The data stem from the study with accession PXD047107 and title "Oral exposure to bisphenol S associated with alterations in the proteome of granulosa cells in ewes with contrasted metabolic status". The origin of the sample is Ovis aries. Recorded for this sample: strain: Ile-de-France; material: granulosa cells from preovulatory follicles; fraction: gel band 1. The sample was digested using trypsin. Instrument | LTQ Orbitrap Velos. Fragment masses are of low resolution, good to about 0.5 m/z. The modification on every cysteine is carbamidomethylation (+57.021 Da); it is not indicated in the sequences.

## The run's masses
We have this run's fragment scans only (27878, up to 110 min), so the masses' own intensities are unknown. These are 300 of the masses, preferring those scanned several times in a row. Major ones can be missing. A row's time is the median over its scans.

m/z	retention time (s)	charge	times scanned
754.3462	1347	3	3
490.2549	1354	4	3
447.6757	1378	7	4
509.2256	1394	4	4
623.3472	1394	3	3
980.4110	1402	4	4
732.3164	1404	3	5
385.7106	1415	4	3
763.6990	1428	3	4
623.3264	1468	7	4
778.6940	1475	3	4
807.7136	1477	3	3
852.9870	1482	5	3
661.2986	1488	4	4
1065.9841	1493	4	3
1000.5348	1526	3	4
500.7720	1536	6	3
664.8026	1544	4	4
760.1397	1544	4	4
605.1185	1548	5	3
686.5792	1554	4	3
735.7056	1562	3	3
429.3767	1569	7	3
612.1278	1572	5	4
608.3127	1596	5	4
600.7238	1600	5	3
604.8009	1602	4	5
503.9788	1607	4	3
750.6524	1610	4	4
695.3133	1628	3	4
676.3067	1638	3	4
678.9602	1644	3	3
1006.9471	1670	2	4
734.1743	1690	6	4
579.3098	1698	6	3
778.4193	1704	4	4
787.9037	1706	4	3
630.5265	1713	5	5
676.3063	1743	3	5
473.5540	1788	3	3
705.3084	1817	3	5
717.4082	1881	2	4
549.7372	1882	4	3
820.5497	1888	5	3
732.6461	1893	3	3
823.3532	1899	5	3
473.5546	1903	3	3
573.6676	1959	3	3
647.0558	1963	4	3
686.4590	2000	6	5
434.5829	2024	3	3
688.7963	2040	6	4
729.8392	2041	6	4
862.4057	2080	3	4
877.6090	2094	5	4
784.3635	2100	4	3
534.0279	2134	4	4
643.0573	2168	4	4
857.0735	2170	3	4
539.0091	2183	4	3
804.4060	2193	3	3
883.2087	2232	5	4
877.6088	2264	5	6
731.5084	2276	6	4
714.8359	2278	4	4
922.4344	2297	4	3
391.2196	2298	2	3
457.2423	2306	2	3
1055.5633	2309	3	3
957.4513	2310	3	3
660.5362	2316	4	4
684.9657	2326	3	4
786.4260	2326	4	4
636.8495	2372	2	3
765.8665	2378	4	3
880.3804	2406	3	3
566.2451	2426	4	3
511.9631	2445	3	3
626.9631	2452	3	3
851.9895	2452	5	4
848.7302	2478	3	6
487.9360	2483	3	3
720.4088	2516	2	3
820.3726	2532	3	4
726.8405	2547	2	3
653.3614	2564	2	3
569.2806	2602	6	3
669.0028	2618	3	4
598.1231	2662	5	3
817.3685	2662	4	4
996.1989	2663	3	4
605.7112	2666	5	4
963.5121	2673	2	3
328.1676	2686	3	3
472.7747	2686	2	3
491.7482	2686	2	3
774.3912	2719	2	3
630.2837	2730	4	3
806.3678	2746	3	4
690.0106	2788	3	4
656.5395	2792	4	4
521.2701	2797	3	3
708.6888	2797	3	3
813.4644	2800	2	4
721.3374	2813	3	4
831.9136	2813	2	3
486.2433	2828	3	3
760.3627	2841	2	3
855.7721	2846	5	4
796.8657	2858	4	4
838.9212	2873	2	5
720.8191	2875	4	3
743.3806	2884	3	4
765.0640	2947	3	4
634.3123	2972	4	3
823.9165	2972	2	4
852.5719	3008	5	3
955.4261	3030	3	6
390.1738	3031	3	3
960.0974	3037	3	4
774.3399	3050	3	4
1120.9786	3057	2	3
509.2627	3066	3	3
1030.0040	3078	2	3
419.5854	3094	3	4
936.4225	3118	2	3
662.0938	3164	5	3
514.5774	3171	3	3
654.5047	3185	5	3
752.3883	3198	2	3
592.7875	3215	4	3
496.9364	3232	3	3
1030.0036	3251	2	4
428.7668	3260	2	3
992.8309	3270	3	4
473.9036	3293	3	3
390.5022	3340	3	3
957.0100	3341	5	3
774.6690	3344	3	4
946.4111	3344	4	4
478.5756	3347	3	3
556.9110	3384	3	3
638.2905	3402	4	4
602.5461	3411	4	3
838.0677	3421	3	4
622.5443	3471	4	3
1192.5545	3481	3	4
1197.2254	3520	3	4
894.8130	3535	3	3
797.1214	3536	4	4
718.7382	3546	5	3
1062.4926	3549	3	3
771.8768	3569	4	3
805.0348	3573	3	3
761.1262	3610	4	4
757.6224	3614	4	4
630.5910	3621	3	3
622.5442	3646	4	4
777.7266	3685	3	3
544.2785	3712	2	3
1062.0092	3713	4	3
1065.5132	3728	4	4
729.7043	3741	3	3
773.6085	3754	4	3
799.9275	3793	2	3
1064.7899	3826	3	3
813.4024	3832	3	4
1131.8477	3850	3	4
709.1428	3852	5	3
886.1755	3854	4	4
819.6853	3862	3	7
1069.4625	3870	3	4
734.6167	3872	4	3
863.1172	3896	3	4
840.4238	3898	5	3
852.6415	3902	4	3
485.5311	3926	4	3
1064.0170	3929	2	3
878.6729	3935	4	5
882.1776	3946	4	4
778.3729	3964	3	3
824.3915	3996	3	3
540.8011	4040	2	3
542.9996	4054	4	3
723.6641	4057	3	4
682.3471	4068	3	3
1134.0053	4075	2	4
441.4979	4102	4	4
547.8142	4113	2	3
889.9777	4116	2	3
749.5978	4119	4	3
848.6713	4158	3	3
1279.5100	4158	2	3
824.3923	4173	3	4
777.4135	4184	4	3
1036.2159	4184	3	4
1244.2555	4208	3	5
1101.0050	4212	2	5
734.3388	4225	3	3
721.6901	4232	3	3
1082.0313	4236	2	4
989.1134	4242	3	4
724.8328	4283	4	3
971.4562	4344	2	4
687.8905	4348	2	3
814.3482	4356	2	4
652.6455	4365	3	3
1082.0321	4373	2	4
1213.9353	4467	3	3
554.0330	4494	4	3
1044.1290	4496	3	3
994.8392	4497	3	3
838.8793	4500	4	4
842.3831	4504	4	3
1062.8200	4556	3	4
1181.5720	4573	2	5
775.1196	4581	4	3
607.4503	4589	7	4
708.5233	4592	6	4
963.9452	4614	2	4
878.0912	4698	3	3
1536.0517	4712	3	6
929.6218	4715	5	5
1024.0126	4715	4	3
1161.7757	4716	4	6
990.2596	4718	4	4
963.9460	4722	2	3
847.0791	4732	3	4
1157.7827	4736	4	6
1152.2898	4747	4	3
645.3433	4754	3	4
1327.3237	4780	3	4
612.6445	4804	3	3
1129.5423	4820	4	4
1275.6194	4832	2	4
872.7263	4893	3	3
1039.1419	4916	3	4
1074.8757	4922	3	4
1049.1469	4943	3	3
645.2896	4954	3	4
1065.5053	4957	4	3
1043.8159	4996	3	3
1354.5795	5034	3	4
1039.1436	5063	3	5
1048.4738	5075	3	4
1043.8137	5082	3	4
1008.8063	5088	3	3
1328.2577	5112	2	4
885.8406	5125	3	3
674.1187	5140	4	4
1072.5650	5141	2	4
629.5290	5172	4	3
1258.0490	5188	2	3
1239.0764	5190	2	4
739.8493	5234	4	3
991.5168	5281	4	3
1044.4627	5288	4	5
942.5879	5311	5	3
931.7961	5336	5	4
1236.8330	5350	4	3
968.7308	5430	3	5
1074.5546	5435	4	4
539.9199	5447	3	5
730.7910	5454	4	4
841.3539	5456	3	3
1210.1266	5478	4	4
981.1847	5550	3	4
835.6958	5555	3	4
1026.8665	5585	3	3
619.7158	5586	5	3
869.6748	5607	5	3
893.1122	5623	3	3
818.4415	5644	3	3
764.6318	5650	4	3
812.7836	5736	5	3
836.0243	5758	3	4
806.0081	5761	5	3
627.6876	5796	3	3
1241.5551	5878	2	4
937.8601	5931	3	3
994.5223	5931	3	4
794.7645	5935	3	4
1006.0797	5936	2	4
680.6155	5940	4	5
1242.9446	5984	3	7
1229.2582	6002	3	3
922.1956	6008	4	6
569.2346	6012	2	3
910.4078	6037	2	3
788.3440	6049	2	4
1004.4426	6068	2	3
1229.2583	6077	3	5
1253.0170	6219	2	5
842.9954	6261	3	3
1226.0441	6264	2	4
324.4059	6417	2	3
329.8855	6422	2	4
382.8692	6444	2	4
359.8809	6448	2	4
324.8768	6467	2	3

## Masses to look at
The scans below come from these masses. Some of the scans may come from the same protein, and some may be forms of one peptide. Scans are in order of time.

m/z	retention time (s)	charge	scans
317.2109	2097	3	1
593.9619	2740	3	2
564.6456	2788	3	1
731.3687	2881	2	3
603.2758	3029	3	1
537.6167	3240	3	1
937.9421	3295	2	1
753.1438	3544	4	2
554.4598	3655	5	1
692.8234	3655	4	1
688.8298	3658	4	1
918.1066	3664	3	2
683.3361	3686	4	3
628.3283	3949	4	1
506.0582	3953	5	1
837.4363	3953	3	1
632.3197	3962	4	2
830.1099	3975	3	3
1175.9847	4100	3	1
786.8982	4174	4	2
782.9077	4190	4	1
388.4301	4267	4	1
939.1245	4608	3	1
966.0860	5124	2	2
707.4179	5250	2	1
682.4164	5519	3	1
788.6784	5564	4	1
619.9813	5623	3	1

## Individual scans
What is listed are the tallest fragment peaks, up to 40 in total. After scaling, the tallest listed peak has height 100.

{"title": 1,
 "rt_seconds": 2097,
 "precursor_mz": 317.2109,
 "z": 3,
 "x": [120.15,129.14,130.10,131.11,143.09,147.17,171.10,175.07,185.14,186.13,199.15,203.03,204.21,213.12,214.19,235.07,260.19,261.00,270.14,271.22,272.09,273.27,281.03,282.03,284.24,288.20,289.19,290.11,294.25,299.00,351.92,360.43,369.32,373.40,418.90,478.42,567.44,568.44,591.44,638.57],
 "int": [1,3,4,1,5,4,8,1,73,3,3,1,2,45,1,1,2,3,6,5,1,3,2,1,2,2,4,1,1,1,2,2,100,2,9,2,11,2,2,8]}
What each peak is:
147.17 y1 +K
171.10 y4^3+ +HLL
567.44 y5 +G
638.57 y6 +A
369.32 y7^2+ +V
418.90 y8^2+ +V
213.12 b2 +LV
289.19 b6^2+
129.14 y1-H2O
130.10 y1-NH3
185.14 a2
568.44 y5 13C
Putative peptide: LVVAGHLLK - 0.99

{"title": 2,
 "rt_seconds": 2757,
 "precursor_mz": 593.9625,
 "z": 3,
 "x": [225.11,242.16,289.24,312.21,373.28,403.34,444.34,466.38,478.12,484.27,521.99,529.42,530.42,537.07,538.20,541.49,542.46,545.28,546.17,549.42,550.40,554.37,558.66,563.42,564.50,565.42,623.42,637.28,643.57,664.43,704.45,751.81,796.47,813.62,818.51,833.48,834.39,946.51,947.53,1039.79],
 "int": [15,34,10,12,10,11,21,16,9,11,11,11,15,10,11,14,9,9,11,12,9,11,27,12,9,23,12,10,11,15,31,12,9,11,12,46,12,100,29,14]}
What each peak is: nothing assigned
Putative peptide: no reliable match

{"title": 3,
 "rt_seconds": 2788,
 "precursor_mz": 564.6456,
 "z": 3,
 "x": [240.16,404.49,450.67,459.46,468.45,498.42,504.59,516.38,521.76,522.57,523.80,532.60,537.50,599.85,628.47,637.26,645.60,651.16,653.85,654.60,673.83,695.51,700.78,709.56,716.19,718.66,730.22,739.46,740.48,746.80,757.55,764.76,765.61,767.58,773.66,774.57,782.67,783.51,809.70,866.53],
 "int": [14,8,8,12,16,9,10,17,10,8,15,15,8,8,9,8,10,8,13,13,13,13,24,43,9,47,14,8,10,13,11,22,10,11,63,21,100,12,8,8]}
What each peak is: nothing assigned
Putative peptide: no confident match

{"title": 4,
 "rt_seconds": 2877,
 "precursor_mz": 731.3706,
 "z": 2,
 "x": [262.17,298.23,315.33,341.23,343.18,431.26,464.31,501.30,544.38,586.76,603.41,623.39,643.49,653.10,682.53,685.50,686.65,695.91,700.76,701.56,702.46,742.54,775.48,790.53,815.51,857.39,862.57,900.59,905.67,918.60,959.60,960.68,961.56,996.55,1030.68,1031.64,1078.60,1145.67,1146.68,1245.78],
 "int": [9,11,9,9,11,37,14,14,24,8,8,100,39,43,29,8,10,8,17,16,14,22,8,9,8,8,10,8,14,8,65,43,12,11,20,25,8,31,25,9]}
What each peak is:
431.26 y4
544.38 y5 +I
643.49 y6 +V
742.54 y7 +V
905.67 y8 +Y
1245.78 y11 +PDQ
623.39 y11^2+
918.60 b8
1031.64 b9 +I
900.59 b8-H2O
Putative peptide: SEPDQYVVIGAQR - 0.99

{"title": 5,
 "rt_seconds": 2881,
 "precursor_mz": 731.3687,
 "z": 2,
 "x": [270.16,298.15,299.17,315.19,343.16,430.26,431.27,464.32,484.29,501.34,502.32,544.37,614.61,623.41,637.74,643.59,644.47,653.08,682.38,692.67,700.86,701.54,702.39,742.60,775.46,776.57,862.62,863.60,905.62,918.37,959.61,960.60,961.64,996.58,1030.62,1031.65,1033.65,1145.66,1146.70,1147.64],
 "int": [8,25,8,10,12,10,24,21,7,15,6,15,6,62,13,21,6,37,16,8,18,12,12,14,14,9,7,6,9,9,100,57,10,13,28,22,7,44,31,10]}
The same precursor as scan 4 and at about the same time. Shared peaks include that scan's b8, y4, y5, y6, y7, y8 and y11^2+.
What each peak is:
431.27 y4
544.37 y5 +I
643.59 y6 +V
742.60 y7 +V
905.62 y8 +Y
1033.65 y9 +Q
623.41 y11^2+ +PD
918.37 b8
614.61 y11-H2O^2+
644.47 y6 13C
Putative peptide: SEPDQYVVIGAQR - 0.99

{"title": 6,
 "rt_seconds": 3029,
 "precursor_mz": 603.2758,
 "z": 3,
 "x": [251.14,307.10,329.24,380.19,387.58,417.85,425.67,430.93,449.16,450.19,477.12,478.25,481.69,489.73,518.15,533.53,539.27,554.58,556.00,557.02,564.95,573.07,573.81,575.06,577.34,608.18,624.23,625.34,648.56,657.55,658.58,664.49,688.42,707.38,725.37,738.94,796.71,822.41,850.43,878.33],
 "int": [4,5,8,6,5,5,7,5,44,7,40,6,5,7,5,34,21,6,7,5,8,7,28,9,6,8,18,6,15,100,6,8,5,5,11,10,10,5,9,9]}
What each peak is:
664.49 y5
850.43 y7 +GE
425.67 y7^2+
489.73 y8^2+ +Q
533.53 y9^2+ +S
657.55 y11^2+ +FT
738.94 y12^2+ +Y
796.71 y13^2+ +D
575.06 y10-H2O^2+
648.56 y11-H2O^2+
477.12 b4-H2O
624.23 b5-H2O
725.37 b6-H2O
478.25 b4-H2O 13C
625.34 b5-H2O 13C
Putative peptide: ESDYFTSQGEFRVDK - 0.99

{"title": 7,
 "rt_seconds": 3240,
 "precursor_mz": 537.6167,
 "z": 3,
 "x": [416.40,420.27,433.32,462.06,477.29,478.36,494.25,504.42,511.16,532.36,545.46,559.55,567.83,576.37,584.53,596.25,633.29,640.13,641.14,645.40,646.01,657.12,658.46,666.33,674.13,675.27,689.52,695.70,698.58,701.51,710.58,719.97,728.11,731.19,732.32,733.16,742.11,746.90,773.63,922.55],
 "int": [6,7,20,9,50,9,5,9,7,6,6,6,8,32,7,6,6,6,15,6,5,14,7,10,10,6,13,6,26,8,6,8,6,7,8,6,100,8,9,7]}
What each peak is:
420.27 y4
477.29 y5 +G
576.37 y6 +V
584.53 y11^2+
641.14 y12^2+ +I
698.58 y13^2+ +D
742.11 y14^2+ +S
922.55 b8
462.06 b8^2+
567.83 b10^2+ +LV
689.52 y7 or y13-H2O^2+
478.36 y5 13C
Putative peptide: KSDIDEIVLVGGSTR plus a sodium ion in place of a proton (+21.982 Da), site not determined - 0.90

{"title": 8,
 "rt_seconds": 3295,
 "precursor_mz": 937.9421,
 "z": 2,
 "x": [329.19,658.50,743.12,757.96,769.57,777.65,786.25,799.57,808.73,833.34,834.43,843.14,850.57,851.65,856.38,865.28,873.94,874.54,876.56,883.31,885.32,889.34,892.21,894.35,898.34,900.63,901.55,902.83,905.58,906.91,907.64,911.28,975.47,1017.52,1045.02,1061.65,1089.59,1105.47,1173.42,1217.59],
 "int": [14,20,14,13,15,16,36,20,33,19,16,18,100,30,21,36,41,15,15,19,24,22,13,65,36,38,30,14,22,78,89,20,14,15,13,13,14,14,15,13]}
What each peak is:
658.50 y6
786.25 y7 +Q
900.63 y8 +N
894.35 y16^2+
329.19 b3 +SQI
975.47 b9
1089.59 b10 +N
1217.59 b11 +Q
769.57 y7-NH3
Putative peptide: SQIFSTASDNQPTVTIK, carrying a calcium ion in place of two protons (+37.947 Da) at an undetermined site - 0.35

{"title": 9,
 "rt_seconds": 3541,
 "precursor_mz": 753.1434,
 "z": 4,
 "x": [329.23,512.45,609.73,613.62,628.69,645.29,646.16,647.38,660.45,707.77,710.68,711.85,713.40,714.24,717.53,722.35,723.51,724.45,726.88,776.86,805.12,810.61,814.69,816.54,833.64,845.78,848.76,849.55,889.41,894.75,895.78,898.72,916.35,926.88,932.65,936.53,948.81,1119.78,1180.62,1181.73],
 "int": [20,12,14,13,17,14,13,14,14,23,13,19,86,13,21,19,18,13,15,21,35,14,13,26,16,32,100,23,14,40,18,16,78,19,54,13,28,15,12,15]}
What each peak is:
660.45 y11^2+
916.35 y16^2+
894.75 y24^3+
932.65 y25^3+ +I
329.23 b3 +SQI
647.38 b6-NH3
845.78 b16^2+ or y23^3+
Putative peptide: SQIFSTASDNQPTVTIKVYEGERPLTK - 0.75

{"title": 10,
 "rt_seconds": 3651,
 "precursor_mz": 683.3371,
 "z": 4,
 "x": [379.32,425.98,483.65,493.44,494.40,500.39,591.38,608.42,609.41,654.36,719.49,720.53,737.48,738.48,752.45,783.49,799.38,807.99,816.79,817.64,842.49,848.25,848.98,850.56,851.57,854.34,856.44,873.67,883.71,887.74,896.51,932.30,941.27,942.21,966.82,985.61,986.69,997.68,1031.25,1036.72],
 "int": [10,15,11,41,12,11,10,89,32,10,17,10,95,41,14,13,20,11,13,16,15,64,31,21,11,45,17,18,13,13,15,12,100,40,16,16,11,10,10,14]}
What each peak is:
493.44 y4
608.42 y5 +D
737.48 y6 +E
850.56 y7 +I
425.98 y7^2+
1036.72 y9 +AD
752.45 y13^2+
873.67 y15^2+ +LE
966.82 y16^2+ +W
1031.25 y17^2+ +E
854.34 y21^3+
799.38 b7
985.61 b8 +W
848.25 b14^2+
883.71 b15^2+ +A
941.27 b16^2+ +D
997.68 b17^2+ +I
591.38 y5-NH3
719.49 y6-H2O
807.99 y14-H2O^2+
494.40 y4 13C
609.41 y5 13C
720.53 y6-H2O 13C
738.48 y6 13C
851.57 y7 13C
986.69 b8 13C
Putative peptide: AVEEKIEWLESHQDADIEDFKAK - 0.99

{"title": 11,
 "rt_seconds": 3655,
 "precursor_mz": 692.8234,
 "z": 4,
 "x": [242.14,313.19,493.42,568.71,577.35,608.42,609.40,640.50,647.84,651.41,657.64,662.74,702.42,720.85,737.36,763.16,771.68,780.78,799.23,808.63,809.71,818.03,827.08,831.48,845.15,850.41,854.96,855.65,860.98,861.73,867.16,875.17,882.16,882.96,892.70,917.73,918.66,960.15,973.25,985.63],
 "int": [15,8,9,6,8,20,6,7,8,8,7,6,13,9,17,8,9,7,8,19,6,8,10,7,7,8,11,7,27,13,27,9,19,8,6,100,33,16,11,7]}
Relative to scan 10, this peptide measures about 37.95 Da heavier. Recurring here: that scan's y4, y5, y6 and y7. Moved by the same mass, divided by the ion's charge: that scan's b14^2+ to 867.16, b16^2+ to 960.15, y13^2+ to 771.68, y15^2+ to 892.70.
What each peak is:
493.42 y4
608.42 y5 +D
737.36 y6 +E
850.41 y7 +I
771.68 y13^2+
892.70 y15^2+ +LE
780.78 y19^3+
867.16 b14^2+
960.15 b16^2+ +AD
640.50 b16^3+
808.63 b20^3+
827.08 y14-H2O^2+
609.40 y5 13C
Putative peptide: AVEEKIEWLESHQDADIEDFKAK plus a calcium ion in place of two protons (+37.947 Da), site not determined - 0.90

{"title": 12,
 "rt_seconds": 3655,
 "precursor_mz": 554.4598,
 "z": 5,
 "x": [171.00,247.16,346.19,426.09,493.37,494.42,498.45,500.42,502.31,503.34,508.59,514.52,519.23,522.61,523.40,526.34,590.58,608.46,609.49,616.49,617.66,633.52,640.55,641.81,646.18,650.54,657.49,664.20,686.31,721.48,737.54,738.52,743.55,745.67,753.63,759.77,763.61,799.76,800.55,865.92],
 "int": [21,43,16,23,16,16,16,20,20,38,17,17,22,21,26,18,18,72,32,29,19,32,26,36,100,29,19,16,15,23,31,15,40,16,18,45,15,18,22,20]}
What each peak is:
346.19 y3 +KAK
493.37 y4 +F
247.16 y4^2+
608.46 y5 +D
737.54 y6 +E
426.09 y7^2+ +I
502.31 y13^3+
657.49 y16^3+ +WLE(ca)
633.52 b10^2+
745.67 b12^2+ +SH
759.77 b19^3+
800.55 b13-H2O^2+
640.55 y11^2+ or b16^3+
609.49 y5 13C
738.52 y6 13C
Putative peptide: AVEEKIEWLESHQDADIEDFKAK + a calcium ion in place of two protons (+37.947 Da) (site open) - 0.40

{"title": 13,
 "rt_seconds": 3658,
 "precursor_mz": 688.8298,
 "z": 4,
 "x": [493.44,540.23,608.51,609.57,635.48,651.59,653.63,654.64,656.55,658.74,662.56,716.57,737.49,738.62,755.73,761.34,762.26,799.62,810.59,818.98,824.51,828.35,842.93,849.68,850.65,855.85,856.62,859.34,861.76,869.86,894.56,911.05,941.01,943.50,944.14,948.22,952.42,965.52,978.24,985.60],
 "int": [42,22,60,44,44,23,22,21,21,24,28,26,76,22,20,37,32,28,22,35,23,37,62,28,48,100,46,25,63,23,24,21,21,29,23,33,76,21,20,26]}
Relative to scan 10, the neutral mass is about 21.97 Da heavier. Shared peaks include that scan's b7, b8, y4, y5, y6 and y7. Shifted by that mass, divided by the ion's charge: that scan's b14^2+ to 859.34, b16^2+ to 952.42, y21^3+ to 861.76.
What each peak is:
493.44 y4
608.51 y5 +D
737.49 y6 +E
850.65 y7 +I
965.52 y8 +D
828.35 y14^2+
861.76 y21^3+
799.62 b7
985.60 b8 +W
859.34 b14^2+
952.42 b16^2+ +AD
869.86 b22^3+
894.56 b15^2+ or y22^3+
738.62 y6 13C
Putative peptide: AVEEKIEWLESHQDADIEDFKAK, carrying a sodium ion in place of a proton (+21.982 Da) at an undetermined site - 0.90

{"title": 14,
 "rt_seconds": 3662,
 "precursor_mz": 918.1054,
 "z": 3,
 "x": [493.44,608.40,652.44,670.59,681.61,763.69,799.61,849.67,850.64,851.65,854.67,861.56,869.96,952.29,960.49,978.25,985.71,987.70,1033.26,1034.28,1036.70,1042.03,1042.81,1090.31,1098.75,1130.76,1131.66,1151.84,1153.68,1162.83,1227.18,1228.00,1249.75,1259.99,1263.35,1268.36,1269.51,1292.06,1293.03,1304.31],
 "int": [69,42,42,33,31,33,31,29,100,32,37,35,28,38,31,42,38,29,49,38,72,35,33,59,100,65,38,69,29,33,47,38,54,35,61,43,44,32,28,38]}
The same neutral mass as scan 13, at another charge and at about the same time. Recurring here: that scan's b7, b8, b16^2+, y4, y5, y7 and y21^3+.
What each peak is:
493.44 y4
608.40 y5 +D
850.64 y7 +IE
1036.70 y9 +AD
1151.84 y10 +D
1042.03 y17^2+
1162.83 y19^2+ +KI
1227.18 y20^2+ +E
1292.06 y21^2+ +E
861.56 y21^3+
670.59 b6
799.61 b7 +E
985.71 b8 +W
1249.75 b10 +LE(na)
952.29 b16^2+
1130.76 b19^2+ +IED
1268.36 b21^2+ +FK
1153.68 y19-H2O^2+
652.44 y16^3+ or b6-H2O
1098.75 b9 or y18^2+
851.65 y7 13C
Putative peptide: AVEEKIEWLESHQDADIEDFKAK and a sodium ion in place of a proton (+21.982 Da), position not fixed by the fragments - 0.90

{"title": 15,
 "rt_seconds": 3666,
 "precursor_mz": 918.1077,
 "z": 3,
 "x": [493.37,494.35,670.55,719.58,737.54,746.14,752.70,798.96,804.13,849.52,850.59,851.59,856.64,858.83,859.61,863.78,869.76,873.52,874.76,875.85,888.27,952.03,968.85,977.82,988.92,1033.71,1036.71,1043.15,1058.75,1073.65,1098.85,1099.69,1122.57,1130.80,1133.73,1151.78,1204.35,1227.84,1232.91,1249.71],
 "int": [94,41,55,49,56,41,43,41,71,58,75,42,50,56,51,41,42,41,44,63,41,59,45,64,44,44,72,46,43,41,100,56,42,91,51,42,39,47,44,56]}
What each peak is:
493.37 y4
737.54 y6 +ED
850.59 y7 +I
1036.71 y9 +AD
1151.78 y10 +D
752.70 y13^2+ +SHQ
977.82 y16^2+ +WLE(na)
1098.85 y18^2+ +IE
670.55 b6
1249.71 b10
952.03 b16^2+
1130.80 b19^2+ +IED
1204.35 b20^2+ +F
494.35 y4 13C
851.59 y7 13C
Putative peptide: AVEEKIEWLESHQDADIEDFKAK with a sodium ion in place of a proton (+21.982 Da) (unlocalised) - 0.40

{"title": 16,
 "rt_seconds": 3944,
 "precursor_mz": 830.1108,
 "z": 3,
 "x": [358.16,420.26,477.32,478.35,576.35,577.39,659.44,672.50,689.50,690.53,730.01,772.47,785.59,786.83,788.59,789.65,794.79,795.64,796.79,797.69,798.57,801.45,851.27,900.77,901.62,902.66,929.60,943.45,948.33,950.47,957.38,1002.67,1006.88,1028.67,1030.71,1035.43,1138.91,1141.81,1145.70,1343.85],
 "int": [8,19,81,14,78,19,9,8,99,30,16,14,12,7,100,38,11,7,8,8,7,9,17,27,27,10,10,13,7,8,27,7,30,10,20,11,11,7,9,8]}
Compared with scan 7, the neutral mass is about 877.48 Da heavier. Recurring here: scan 7's y4, y5 and y6. Moved by the same mass, divided by the ion's charge: that scan's b8^2+ to 900.77 (b16^2+ here), b10^2+ to 1006.88 (b18^2+ here).
What each peak is:
420.26 y4
477.32 y5 +G
576.35 y6 +V
689.50 y7 +L
788.59 y8 +V
901.62 y9 +I
1030.71 y10 +E
1145.70 y11 +D
1138.91 y21^2+
659.44 b6
772.47 b7 +L
1028.67 b9 +KK
1343.85 b12 +SDI
730.01 b13^2+ +D
851.27 b15^2+ +EI
900.77 b16^2+ +V
957.38 b17^2+ +L
1006.88 b18^2+ +V
1035.43 b19^2+ +G
785.59 b14-H2O^2+
948.33 b17-H2O^2+
672.50 b12^2+ or y7-NH3
794.79 b14^2+ or y15^2+
478.35 y5 13C
577.39 y6 13C
690.53 y7 13C
789.65 y8 13C
902.66 y9 13C
Putative peptide: VLEDSDLKKSDIDEIVLVGGSTR - 0.99

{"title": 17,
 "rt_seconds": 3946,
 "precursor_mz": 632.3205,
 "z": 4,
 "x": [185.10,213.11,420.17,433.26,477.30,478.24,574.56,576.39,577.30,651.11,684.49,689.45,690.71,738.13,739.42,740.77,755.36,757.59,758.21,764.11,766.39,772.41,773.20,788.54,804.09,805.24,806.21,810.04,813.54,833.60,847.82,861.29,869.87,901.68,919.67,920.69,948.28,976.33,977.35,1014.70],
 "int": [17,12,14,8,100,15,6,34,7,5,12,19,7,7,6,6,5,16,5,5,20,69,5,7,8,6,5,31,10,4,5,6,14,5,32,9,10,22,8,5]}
What each peak is:
420.17 y4
477.30 y5 +G
576.39 y6 +V
689.45 y7 +L
788.54 y8 +V
901.68 y9 +I
810.04 y22^3+
213.11 b2 +VL
772.41 b7
813.54 b14^2+
869.87 b15^2+ +I
919.67 b16^2+ +V
976.33 b17^2+ +L
766.39 y21-H2O^3+ or y21-NH3^3+
478.24 y5 13C
577.30 y6 13C
Putative peptide: VLEDSDLKKSDIDEIVLVGGSTR with a calcium ion in place of two protons (+37.947 Da); the site is not settled - 0.40

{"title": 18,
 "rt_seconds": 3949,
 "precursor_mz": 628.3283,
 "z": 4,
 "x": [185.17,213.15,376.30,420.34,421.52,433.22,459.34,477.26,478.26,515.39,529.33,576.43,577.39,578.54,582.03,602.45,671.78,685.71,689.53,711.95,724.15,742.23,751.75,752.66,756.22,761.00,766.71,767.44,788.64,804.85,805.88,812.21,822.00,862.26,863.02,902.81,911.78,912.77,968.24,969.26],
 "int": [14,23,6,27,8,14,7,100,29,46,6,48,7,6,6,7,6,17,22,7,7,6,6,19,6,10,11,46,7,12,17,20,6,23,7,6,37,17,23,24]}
Compared with scan 16, the neutral mass is about 21.97 Da heavier. Recurring here: that scan's y4, y5, y6, y7 and y8. Shifted by that mass, divided by the ion's charge: that scan's b15^2+ to 862.26, b16^2+ to 911.78, b17^2+ to 968.24.
What each peak is:
420.34 y4
477.26 y5 +G
576.43 y6 +V
689.53 y7 +L
788.64 y8 +V
742.23 y14^2+
685.71 y19^3+
724.15 y20^3+ +D
804.85 y22^3+ +LE
213.15 b2 +VL
862.26 b15^2+
911.78 b16^2+ +V
968.24 b17^2+ +L
459.34 y5-H2O
185.17 a2
805.88 y15^2+ or b14^2+
421.52 y4 13C
478.26 y5 13C
577.39 y6 13C
Putative peptide: VLEDSDLKKSDIDEIVLVGGSTR with a sodium ion in place of a proton (+21.982 Da); the site is not settled - 0.90

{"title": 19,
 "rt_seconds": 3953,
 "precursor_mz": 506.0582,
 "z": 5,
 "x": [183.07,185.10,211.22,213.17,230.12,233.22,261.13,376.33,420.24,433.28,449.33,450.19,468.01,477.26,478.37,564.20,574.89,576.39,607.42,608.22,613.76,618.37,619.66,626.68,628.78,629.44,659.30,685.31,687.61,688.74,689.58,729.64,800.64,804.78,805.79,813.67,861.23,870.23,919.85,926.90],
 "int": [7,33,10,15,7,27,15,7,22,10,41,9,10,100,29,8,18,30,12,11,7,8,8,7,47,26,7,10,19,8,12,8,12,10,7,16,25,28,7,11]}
What each peak is:
420.24 y4
477.26 y5 +G
576.39 y6 +V
687.61 y13^2+
213.17 b2 +VL
813.67 b14^2+
870.23 b15^2+ +I
564.20 b5-H2O
185.10 a2
478.37 y5 13C
Putative peptide: VLEDSDLKKSDIDEIVLVGGSTR and a calcium ion in place of two protons (+37.947 Da), position not fixed by the fragments - 0.40

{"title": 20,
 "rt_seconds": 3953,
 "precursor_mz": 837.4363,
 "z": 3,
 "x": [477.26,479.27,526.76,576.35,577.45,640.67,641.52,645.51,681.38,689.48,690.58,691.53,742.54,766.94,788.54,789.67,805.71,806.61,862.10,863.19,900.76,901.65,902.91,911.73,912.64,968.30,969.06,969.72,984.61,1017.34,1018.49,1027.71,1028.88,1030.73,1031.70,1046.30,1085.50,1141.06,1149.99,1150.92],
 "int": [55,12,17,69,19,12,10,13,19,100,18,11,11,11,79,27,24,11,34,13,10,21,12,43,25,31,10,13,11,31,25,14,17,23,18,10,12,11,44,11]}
Same neutral mass as scan 18, at another charge and at about the same time. A modification may sit on another residue here, which would move the fragments between the two sites. Shared peaks include that scan's b15^2+, b16^2+, b17^2+, y5, y6, y7 and y8.
What each peak is:
477.26 y5
576.35 y6 +V
689.48 y7 +L
788.54 y8 +V
901.65 y9 +I
1030.73 y10 +E
1027.71 y19^2+
1149.99 y21^2+ +ED
805.71 b14^2+
862.10 b15^2+ +I
911.73 b16^2+ +V
968.30 b17^2+ +L
1017.34 b18^2+ +V
1046.30 b19^2+ +G
577.45 y6 13C
690.58 y7 13C
789.67 y8 13C
1031.70 y10 13C
Putative peptide: VLEDSDLKKSDIDEIVLVGGSTR with a sodium ion in place of a proton (+21.982 Da); the site is not settled - 0.90

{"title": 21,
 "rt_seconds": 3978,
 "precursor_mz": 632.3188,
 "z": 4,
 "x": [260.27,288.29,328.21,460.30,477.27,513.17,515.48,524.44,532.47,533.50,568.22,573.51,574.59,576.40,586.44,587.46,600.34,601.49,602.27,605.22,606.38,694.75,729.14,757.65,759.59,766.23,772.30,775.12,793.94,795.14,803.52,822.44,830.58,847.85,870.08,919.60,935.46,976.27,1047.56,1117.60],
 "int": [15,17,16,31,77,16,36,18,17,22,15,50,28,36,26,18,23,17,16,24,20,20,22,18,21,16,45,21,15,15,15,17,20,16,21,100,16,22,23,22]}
What each peak is: nothing assigned
Putative peptide: unassigned

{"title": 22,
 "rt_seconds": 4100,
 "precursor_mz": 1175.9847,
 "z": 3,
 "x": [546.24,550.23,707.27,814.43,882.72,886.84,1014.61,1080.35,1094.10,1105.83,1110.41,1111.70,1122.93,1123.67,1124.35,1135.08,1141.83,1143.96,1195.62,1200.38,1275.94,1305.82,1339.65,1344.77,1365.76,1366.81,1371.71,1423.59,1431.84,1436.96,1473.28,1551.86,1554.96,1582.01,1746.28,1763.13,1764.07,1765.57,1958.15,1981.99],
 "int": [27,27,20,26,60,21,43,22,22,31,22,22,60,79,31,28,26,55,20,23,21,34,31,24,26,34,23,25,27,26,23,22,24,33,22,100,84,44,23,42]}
What each peak is: nothing assigned
Putative peptide: none found

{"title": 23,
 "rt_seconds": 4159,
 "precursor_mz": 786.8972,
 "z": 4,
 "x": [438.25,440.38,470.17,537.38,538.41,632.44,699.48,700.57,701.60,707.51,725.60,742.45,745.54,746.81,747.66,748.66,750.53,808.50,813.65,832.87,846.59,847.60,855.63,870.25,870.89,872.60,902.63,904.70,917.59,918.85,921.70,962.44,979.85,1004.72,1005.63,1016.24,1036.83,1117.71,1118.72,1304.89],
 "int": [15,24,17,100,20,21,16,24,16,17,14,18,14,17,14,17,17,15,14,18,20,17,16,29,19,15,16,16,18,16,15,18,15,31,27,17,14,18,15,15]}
What each peak is:
440.38 y4
537.38 y5 +P
707.51 y7 +GI
808.50 y8 +T
921.70 y9 +L
746.81 y14^2+
918.85 y25^3+
1016.24 y27^3+ +YE
962.44 b17^2+
1304.89 b23^2+
632.44 y6-H2O
813.65 b21^3+ or b7-H2O
538.41 y5 13C
Putative peptide: VYEGERPLTKDNHLLGTFDLTGIPPAPR, carrying a calcium ion in place of two protons (+37.947 Da) at an undetermined site - 0.40

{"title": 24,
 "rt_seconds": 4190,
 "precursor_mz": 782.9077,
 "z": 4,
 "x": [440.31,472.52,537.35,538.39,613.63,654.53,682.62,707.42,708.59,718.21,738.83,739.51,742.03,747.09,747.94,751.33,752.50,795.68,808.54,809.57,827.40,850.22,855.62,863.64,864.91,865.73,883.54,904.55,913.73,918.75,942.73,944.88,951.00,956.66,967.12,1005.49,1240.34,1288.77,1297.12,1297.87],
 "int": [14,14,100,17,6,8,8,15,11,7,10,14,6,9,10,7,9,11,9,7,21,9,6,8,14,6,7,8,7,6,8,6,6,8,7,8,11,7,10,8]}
What each peak is:
440.31 y4
537.35 y5 +P
707.42 y7 +GI
808.54 y8 +T
682.62 y13^2+
738.83 y14^2+ +L
795.68 y15^2+ +L
883.54 b15^2+
1240.34 b22^2+
1297.12 b23^2+ +I
864.91 b23^3+
904.55 y9-NH3
827.40 b22^3+ or b14^2+
538.39 y5 13C
Putative peptide: VYEGERPLTKDNHLLGTFDLTGIPPAPR, carrying a sodium ion in place of a proton (+21.982 Da) at an undetermined site - 0.40

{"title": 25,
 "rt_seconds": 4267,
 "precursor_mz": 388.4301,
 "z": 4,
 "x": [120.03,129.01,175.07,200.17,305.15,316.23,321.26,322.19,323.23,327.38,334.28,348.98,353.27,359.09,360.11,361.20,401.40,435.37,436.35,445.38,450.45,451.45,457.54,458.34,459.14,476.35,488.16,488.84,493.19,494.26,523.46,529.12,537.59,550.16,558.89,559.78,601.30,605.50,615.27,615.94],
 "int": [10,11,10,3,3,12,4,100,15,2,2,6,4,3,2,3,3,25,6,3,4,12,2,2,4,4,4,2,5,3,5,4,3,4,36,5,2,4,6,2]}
What each peak is: nothing assigned
Putative peptide: no peptide assigned

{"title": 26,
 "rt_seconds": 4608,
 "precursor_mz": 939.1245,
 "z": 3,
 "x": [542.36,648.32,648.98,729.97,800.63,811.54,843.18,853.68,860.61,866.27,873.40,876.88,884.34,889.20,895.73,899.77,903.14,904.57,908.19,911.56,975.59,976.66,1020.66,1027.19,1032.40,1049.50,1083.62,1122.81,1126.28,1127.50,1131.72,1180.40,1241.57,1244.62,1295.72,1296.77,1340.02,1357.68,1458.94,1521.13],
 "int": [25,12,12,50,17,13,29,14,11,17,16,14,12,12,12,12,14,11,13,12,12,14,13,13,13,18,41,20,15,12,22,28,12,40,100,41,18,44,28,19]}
What each peak is:
1083.62 y10
542.36 y10^2+
1295.72 y12 +PD
648.32 y12^2+
1458.94 y13 +Y
729.97 y13^2+
843.18 y15^2+ +LI
1020.66 y19^2+
1049.50 y20^2+ +G
1122.81 y21^2+ +F
1180.40 y22^2+ +D
853.68 y24^3+ +AQ
975.59 b10
1032.40 b11 +G
1131.72 b12 +V
1357.68 b14 +LI
800.63 y7 or b16-H2O^2+
1296.77 y12 13C
Putative peptide: VASAQDFGAQGVLIYPDPADFSQGPHK - 0.90

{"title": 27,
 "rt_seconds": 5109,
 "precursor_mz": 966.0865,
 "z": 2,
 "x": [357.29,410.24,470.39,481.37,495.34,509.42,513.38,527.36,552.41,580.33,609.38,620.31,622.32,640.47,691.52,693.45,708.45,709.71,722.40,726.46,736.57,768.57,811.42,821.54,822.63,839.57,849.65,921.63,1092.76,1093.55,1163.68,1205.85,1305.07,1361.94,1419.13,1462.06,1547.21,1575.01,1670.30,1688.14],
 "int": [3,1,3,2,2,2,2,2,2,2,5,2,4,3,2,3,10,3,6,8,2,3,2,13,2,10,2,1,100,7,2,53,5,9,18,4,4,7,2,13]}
What each peak is:
470.39 y4
640.47 y6 +AV
768.57 y7 +Q
1092.76 y10 +PNI
1205.85 y11 +L
1305.07 y12 +V
1361.94 y13 +G
1419.13 y14 +G
513.38 b5
726.46 b8 +GGV
839.57 b9 +L
1163.68 b12 +PNI
1462.06 b15 +QAV
1575.01 b16 +L
1688.14 b17 +L
495.34 b5-H2O
609.38 b7-H2O
708.45 b8-H2O
821.54 b9-H2O
Putative peptide: VTIAQGGVLPNIQAVLLPK - 0.99

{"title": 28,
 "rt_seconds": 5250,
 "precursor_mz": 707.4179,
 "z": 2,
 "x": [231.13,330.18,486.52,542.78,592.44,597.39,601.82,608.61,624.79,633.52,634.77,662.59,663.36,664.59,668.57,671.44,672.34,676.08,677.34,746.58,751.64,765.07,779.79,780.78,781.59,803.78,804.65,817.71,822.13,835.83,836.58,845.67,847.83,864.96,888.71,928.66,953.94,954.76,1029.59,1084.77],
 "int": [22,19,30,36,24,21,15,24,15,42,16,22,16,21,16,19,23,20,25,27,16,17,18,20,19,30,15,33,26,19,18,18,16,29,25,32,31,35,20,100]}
What each peak is:
486.52 y4
633.52 y5 +F
746.58 y6 +L
817.71 y7 +A
888.71 y8 +A
1084.77 y10 +PV
542.78 y10^2+
592.44 y11^2+ +V
231.13 b2 +MV
330.18 b3 +V
597.39 b6 +PVA
668.57 b7 +A
928.66 b9 +LF
1029.59 b10 +T
Putative peptide: MVVPVAALFTPLR - 0.99

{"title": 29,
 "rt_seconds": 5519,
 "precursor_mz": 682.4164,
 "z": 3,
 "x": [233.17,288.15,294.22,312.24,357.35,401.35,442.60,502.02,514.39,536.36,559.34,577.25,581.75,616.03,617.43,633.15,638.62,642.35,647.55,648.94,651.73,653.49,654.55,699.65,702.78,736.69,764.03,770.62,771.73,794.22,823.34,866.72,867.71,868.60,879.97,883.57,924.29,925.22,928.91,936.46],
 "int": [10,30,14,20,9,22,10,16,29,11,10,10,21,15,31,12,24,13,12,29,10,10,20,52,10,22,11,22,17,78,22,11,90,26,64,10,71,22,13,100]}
What each peak is:
288.15 y2 +IR
401.35 y3 +L
514.39 y4 +L
642.35 y5 +Q
699.65 y6 +G
770.62 y7 +A
883.57 y8 +L
442.60 y8^2+
581.75 b12^2+
638.62 b13^2+ +L
702.78 b15^2+ +AG
823.34 b17^2+ +QL
879.97 b18^2+ +L
936.46 b19^2+ +I
Putative peptide: GRLPAVAQAVAQLAGQLLIR - 0.90

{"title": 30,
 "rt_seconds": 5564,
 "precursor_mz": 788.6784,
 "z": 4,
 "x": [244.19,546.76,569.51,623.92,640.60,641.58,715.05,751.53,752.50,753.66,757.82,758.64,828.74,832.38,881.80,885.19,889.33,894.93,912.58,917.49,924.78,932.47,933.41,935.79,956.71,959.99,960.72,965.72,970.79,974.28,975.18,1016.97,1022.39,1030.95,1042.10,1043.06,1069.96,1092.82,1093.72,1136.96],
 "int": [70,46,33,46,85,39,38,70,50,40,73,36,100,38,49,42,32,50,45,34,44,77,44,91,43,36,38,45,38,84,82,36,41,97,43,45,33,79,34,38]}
What each peak is: nothing assigned
Putative peptide: no confident match

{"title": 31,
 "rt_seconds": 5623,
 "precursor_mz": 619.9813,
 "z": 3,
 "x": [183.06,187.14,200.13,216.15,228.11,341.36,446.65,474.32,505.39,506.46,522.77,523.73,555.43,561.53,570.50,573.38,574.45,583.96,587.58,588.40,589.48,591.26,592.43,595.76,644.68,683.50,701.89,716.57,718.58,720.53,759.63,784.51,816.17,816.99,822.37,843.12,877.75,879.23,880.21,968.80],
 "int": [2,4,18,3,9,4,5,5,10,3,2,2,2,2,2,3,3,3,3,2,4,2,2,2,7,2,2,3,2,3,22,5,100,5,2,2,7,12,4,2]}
What each peak is:
474.32 y3 +WLR
784.51 y5 +YF
644.68 y9^2+
701.89 y10^2+ +D
759.63 y11^2+ +D
816.17 y12^2+ +L
228.11 b2 +NI
341.36 b3 +L
718.58 b6 +DDF
200.13 a2
Putative peptide: NILDDFREAYFWLR - 0.95

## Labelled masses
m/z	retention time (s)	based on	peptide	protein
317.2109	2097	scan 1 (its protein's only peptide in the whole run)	LVVAGHLLK	Short-chain specific acyl-CoA dehydrogenase, mitochondrial (A0A6P7D1T1) (rests on one peptide)
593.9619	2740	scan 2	unlabelled	-
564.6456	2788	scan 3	unlabelled	-
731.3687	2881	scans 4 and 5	SEPDQYVVIGAQR	Transferrin receptor protein 2 (A0A835ZL53)
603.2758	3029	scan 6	ESDYFTSQGEFRVDK	STT3B
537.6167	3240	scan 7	KSDIDEIVLVGGSTR and a sodium ion in place of a proton (+21.982 Da), position not fixed by the fragments	Endoplasmic reticulum chaperone BIP (A0A6P3EAN0)
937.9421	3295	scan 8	SQIFSTASDNQPTVTIK with a calcium ion in place of two protons (+37.947 Da); the site is not settled (only a guess)	Endoplasmic reticulum chaperone BIP (A0A6P3EAN0), if the peptide is right
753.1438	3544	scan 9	SQIFSTASDNQPTVTIKVYEGERPLTK (uncertain)	Endoplasmic reticulum chaperone BIP (A0A6P3EAN0), if the peptide is right
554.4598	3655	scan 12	AVEEKIEWLESHQDADIEDFKAK, carrying a calcium ion in place of two protons (+37.947 Da) at an undetermined site (only a guess)	Endoplasmic reticulum chaperone BIP (A0A6P3EAN0), if the peptide is right
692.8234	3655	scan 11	AVEEKIEWLESHQDADIEDFKAK, carrying a calcium ion in place of two protons (+37.947 Da) at an undetermined site	Endoplasmic reticulum chaperone BIP (A0A6P3EAN0)
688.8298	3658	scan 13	AVEEKIEWLESHQDADIEDFKAK with a sodium ion in place of a proton (+21.982 Da) (unlocalised)	Endoplasmic reticulum chaperone BIP (A0A6P3EAN0)
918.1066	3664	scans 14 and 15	AVEEKIEWLESHQDADIEDFKAK plus a sodium ion in place of a proton (+21.982 Da), site not determined	Endoplasmic reticulum chaperone BIP (A0A6P3EAN0)
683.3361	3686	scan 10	AVEEKIEWLESHQDADIEDFKAK	Endoplasmic reticulum chaperone BIP (A0A6P3EAN0)
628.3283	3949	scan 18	VLEDSDLKKSDIDEIVLVGGSTR with a sodium ion in place of a proton (+21.982 Da) (unlocalised)	Endoplasmic reticulum chaperone BIP (A0A6P3EAN0)
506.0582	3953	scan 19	VLEDSDLKKSDIDEIVLVGGSTR, carrying a calcium ion in place of two protons (+37.947 Da) at an undetermined site (only a guess)	Endoplasmic reticulum chaperone BIP (A0A6P3EAN0), if the peptide is right
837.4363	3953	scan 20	VLEDSDLKKSDIDEIVLVGGSTR with a sodium ion in place of a proton (+21.982 Da) (unlocalised)	Endoplasmic reticulum chaperone BIP (A0A6P3EAN0)
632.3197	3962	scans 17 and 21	VLEDSDLKKSDIDEIVLVGGSTR with a calcium ion in place of two protons (+37.947 Da); the site is not settled (only a guess)	Endoplasmic reticulum chaperone BIP (A0A6P3EAN0), if the peptide is right
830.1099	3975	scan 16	VLEDSDLKKSDIDEIVLVGGSTR	Endoplasmic reticulum chaperone BIP (A0A6P3EAN0)
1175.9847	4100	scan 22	unlabelled	-
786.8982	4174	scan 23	VYEGERPLTKDNHLLGTFDLTGIPPAPR and a calcium ion in place of two protons (+37.947 Da), position not fixed by the fragments (only a guess)	Endoplasmic reticulum chaperone BIP (A0A6P3EAN0), if the peptide is right
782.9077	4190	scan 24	VYEGERPLTKDNHLLGTFDLTGIPPAPR + a sodium ion in place of a proton (+21.982 Da) (site open) (only a guess)	Endoplasmic reticulum chaperone BIP (A0A6P3EAN0), if the peptide is right
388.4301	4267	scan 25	unlabelled	-
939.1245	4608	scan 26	VASAQDFGAQGVLIYPDPADFSQGPHK	Transferrin receptor protein 2 (A0A835ZL53)
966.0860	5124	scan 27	VTIAQGGVLPNIQAVLLPK	Histone H2A (A0A836D6V4)
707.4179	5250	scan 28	MVVPVAALFTPLR	SEC23A
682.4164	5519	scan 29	GRLPAVAQAVAQLAGQLLIR	Transferrin receptor protein 2 (A0A835ZL53)
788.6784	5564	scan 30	unlabelled	-
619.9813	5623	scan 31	NILDDFREAYFWLR	STT3B

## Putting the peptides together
- Scans 4, 5, 26 and 29: 3 peptides of Transferrin receptor protein 2 (JEQ12_012662, A0A835ZL53). These scans cover residues 673-699, 810-822 and 1002-1021 of its 1192 residues.
- Scans 6 and 31: 2 peptides of STT3 oligosaccharyltransferase complex catalytic subunit B (STT3B, A0AC11CMR1). These scans cover residues 575-588 and 688-702 of its 822 residues.
- Scans 7, 10, 11, 13, 14, 16, 18 and 20: 3 peptides of Endoplasmic reticulum chaperone BIP (JEQ12_013547, A0A6P3EAN0). These scans cover residues 346-368 and 598-620 of its 655 residues. Scans 8, 9, 12, 15, 17, 19, 23 and 24 may belong here too.